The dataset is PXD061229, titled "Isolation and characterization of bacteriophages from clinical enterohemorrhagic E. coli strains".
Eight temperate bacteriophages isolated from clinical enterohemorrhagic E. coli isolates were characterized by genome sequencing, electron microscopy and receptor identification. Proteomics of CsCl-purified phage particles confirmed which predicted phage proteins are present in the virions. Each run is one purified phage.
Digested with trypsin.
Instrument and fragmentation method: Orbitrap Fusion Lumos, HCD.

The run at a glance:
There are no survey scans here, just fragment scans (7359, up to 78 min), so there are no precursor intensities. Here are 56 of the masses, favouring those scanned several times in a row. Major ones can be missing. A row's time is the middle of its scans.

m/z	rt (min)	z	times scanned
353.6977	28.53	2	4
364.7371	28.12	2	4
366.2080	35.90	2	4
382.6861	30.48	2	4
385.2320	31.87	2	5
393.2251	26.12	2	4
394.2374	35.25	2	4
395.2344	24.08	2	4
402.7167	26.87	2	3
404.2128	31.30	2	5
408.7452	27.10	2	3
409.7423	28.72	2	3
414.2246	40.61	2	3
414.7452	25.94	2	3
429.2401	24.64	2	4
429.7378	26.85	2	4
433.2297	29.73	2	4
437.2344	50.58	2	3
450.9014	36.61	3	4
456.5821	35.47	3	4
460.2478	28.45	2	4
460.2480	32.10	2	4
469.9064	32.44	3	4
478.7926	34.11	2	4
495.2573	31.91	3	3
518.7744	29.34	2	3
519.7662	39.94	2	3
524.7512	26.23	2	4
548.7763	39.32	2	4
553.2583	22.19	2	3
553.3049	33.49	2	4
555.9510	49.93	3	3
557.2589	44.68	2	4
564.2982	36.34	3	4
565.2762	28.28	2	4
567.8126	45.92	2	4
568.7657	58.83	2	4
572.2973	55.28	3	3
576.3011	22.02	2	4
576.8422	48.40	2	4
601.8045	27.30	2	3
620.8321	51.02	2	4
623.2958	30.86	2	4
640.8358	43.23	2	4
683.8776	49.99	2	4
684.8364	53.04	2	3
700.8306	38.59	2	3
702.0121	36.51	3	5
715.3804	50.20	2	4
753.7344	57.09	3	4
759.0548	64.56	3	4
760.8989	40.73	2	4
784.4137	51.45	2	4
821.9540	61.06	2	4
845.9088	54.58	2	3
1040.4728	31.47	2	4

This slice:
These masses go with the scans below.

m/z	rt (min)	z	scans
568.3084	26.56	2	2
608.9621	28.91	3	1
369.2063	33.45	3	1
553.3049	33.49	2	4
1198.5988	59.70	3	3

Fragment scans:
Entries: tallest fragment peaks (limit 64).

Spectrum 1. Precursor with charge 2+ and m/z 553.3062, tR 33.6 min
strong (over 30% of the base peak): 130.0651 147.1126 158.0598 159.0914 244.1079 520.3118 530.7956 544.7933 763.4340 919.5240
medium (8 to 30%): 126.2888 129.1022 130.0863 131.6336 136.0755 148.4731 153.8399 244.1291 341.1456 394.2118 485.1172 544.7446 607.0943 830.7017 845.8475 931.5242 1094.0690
Labelled peaks: 147.1126 = y1 +K, 520.3118 = y4 +PLY, 763.4340 = y6 +DK, 919.5240 = y8 +GV, 244.1079 = b2 +WG, 129.1022 = y1-18, 130.0863 = y1-17, 544.7933 = precursor-17^2, 244.1291 = int(DK), 136.0755 = Imm-Y, 159.0914 = Imm-W
Best hit: WGVDKPLYK
Conf.: 99%

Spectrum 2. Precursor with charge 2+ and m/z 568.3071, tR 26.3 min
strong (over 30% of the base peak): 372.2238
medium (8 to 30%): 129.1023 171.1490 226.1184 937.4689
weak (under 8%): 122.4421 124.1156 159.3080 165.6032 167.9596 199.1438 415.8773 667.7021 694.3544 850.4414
Labelled peaks: 694.3544 = y7, 850.4414 = y9 +GV, 937.4689 = y10 +S, 199.1438 = b2 +VV, 129.1023 = y1-18, 171.1490 = a2
Best hit: VVSGVYQAAGGK
Conf.: 90%

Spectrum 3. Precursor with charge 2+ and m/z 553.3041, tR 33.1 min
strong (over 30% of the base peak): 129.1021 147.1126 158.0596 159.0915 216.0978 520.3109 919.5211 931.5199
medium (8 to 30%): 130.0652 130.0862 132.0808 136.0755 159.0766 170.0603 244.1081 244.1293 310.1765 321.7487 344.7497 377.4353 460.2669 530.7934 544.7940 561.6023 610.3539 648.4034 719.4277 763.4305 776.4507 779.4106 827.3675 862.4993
Same precursor as scan 1. Recurring here: that scan's b2, y1, y4, y6 and y8.
Labelled peaks: 147.1126 = y1 +K, 310.1765 = y2 +Y, 520.3109 = y4 +PL, 648.4034 = y5 +K, 763.4305 = y6 +D, 862.4993 = y7 +V, 919.5211 = y8 +G, 460.2669 = y8^2, 244.1081 = b2 +WG, 129.1021 = y1-18, 130.0862 = y1-17, 779.4106 = b7-17, 544.7940 = precursor-17^2, 244.1293 = int(DK), 136.0755 = Imm-Y, 159.0915 = Imm-W
Best hit: WGVDKPLYK
Conf.: 99%

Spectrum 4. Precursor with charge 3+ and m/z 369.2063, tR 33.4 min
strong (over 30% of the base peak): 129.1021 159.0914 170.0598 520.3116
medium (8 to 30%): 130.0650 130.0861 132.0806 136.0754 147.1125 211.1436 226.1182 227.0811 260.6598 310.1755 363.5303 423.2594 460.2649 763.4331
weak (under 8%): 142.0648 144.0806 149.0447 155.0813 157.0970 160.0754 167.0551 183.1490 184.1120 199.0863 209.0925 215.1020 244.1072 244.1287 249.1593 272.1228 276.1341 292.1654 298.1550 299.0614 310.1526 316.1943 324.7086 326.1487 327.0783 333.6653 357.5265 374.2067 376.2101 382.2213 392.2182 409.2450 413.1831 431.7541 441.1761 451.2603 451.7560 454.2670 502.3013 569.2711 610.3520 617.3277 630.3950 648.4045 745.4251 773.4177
Same neutral mass as scan 1, at another charge and at about the same time. Recurring here: that scan's b2, y1, y4 and y6.
Labelled peaks: 147.1125 = y1 +K, 310.1755 = y2 +Y, 423.2594 = y3 +L, 520.3116 = y4 +P, 260.6598 = y4^2, 648.4045 = y5 +K, 324.7086 = y5^2, 763.4331 = y6 +D, 382.2213 = y6^2, 431.7541 = y7^2 +V, 460.2649 = y8^2 +G, 244.1072 = b2 +WG, 129.1021 = y1-18, 130.0861 = y1-17, 292.1654 = y2-18, 502.3013 = y4-18, 316.1943 = y5-17^2, 745.4251 = y6-18, 451.2603 = y8-18^2, 451.7560 = y8-17^2, 569.2711 = b5-17, 333.6653 = b6-17^2, 363.5303 = precursor-17^3, 157.0970 = int(GV), 183.1490 = int(PL-28), 211.1436 = int(PL), 215.1020 = int(VD), 244.1287 = int(DK), 272.1228 = int(GVD), 374.2067 = int(PLY), 454.2670 = int(DKPL), 136.0754 = Imm-Y, 159.0914 = Imm-W
Best hit: WGVDKPLYK
Conf.: 99%

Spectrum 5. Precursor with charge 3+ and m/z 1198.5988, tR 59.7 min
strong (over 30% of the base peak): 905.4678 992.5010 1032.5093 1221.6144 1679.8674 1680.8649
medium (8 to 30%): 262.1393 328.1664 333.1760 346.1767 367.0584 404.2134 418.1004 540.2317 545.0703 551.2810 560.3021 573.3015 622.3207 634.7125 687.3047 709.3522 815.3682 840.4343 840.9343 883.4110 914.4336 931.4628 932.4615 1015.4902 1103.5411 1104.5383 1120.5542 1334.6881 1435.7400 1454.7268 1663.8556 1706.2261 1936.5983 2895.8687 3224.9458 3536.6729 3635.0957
Labelled peaks: 262.1393 = y2 +DK, 333.1760 = y3 +A, 404.2134 = y4 +A, 551.2810 = y5 +F, 622.3207 = y6 +A, 709.3522 = y7 +S, 905.4678 = y9 +PV, 992.5010 = y10 +S, 1120.5542 = y11 +Q, 1221.6144 = y12 +T, 1334.6881 = y13 +L, 1435.7400 = y14 +T, 1679.8674 = y16 +PF, 840.4343 = y16^2, 931.4628 = b9, 1032.5093 = b10 +T, 346.1767 = y7-18^2, 1103.5411 = y11-17, 687.3047 = b7-17, 815.3682 = b8-17, 914.4336 = b9-17, 1015.4902 = b10-17, 573.3015 = int(PVSAFA), 840.9343 = y16^2 M+1, 1104.5383 = y11-17 M+1, 1680.8649 = y16 M+1
Best hit: FAGNNSLQVTPVIDGQDGTPFTLTQSPVSAFAADK
Conf.: 90%

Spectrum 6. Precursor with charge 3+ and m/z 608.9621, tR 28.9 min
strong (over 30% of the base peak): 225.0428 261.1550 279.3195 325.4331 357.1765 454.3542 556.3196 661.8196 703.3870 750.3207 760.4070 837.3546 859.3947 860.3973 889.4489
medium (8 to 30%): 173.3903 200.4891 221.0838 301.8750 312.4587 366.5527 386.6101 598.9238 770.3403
Labelled peaks: 261.1550 = y2 +NK, 750.3207 = y7, 837.3546 = y8 +S, 556.3196 = b5, 703.3870 = b6 +F, 760.4070 = b7 +G, 889.4489 = b8 +E
Best hit: RTQVAFGEVSESSADNK
Conf.: 90%

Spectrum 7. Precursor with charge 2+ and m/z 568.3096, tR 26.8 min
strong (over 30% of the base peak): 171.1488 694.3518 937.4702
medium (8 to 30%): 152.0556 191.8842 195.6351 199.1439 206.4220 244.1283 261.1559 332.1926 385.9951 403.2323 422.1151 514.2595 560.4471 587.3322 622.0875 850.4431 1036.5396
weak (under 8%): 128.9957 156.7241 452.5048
The same precursor as scan 2. The peaks in common include that scan's b2, y7, y9 and y10.
Labelled peaks: 261.1559 = y3 +GGK, 332.1926 = y4 +A, 403.2323 = y5 +A, 694.3518 = y7 +YQ, 850.4431 = y9 +GV, 937.4702 = y10 +S, 1036.5396 = y11 +V, 199.1439 = b2 +VV, 244.1283 = y3-17, 514.2595 = y6-17, 171.1488 = a2
Best hit: VVSGVYQAAGGK
Conf.: 99%

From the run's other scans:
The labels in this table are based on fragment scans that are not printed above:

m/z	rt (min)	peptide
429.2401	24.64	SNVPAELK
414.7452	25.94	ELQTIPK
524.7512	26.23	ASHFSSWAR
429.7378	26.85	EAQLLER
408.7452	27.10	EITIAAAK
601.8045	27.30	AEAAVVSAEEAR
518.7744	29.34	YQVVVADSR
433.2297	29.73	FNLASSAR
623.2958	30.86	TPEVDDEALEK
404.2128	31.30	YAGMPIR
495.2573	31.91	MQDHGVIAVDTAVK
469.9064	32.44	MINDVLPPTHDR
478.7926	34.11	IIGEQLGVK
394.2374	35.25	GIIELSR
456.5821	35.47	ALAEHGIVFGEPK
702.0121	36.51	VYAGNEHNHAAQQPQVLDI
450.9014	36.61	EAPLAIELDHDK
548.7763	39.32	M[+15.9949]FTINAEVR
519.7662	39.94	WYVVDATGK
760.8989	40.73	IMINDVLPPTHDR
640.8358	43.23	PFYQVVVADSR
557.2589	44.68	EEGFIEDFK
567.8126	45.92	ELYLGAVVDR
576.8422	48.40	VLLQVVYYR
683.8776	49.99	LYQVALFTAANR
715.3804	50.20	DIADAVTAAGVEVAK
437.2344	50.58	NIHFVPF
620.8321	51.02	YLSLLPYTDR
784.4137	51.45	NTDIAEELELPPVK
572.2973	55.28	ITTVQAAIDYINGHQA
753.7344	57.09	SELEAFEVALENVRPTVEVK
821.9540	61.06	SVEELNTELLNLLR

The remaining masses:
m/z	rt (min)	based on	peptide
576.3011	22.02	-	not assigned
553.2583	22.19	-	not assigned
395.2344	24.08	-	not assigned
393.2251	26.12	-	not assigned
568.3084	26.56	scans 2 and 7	VVSGVYQAAGGK
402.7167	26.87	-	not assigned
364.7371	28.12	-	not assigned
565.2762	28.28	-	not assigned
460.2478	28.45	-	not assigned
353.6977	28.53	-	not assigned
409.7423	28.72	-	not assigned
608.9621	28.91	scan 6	RTQVAFGEVSESSADNK
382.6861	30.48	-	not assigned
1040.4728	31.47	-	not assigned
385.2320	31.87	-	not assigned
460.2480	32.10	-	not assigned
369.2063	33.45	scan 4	WGVDKPLYK
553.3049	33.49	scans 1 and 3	WGVDKPLYK
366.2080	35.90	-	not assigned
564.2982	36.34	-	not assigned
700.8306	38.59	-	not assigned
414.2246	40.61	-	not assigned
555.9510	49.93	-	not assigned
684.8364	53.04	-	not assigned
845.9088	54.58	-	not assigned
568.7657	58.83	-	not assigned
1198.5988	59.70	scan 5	FAGNNSLQVTPVIDGQDGTPFTLTQSPVSAFAADK
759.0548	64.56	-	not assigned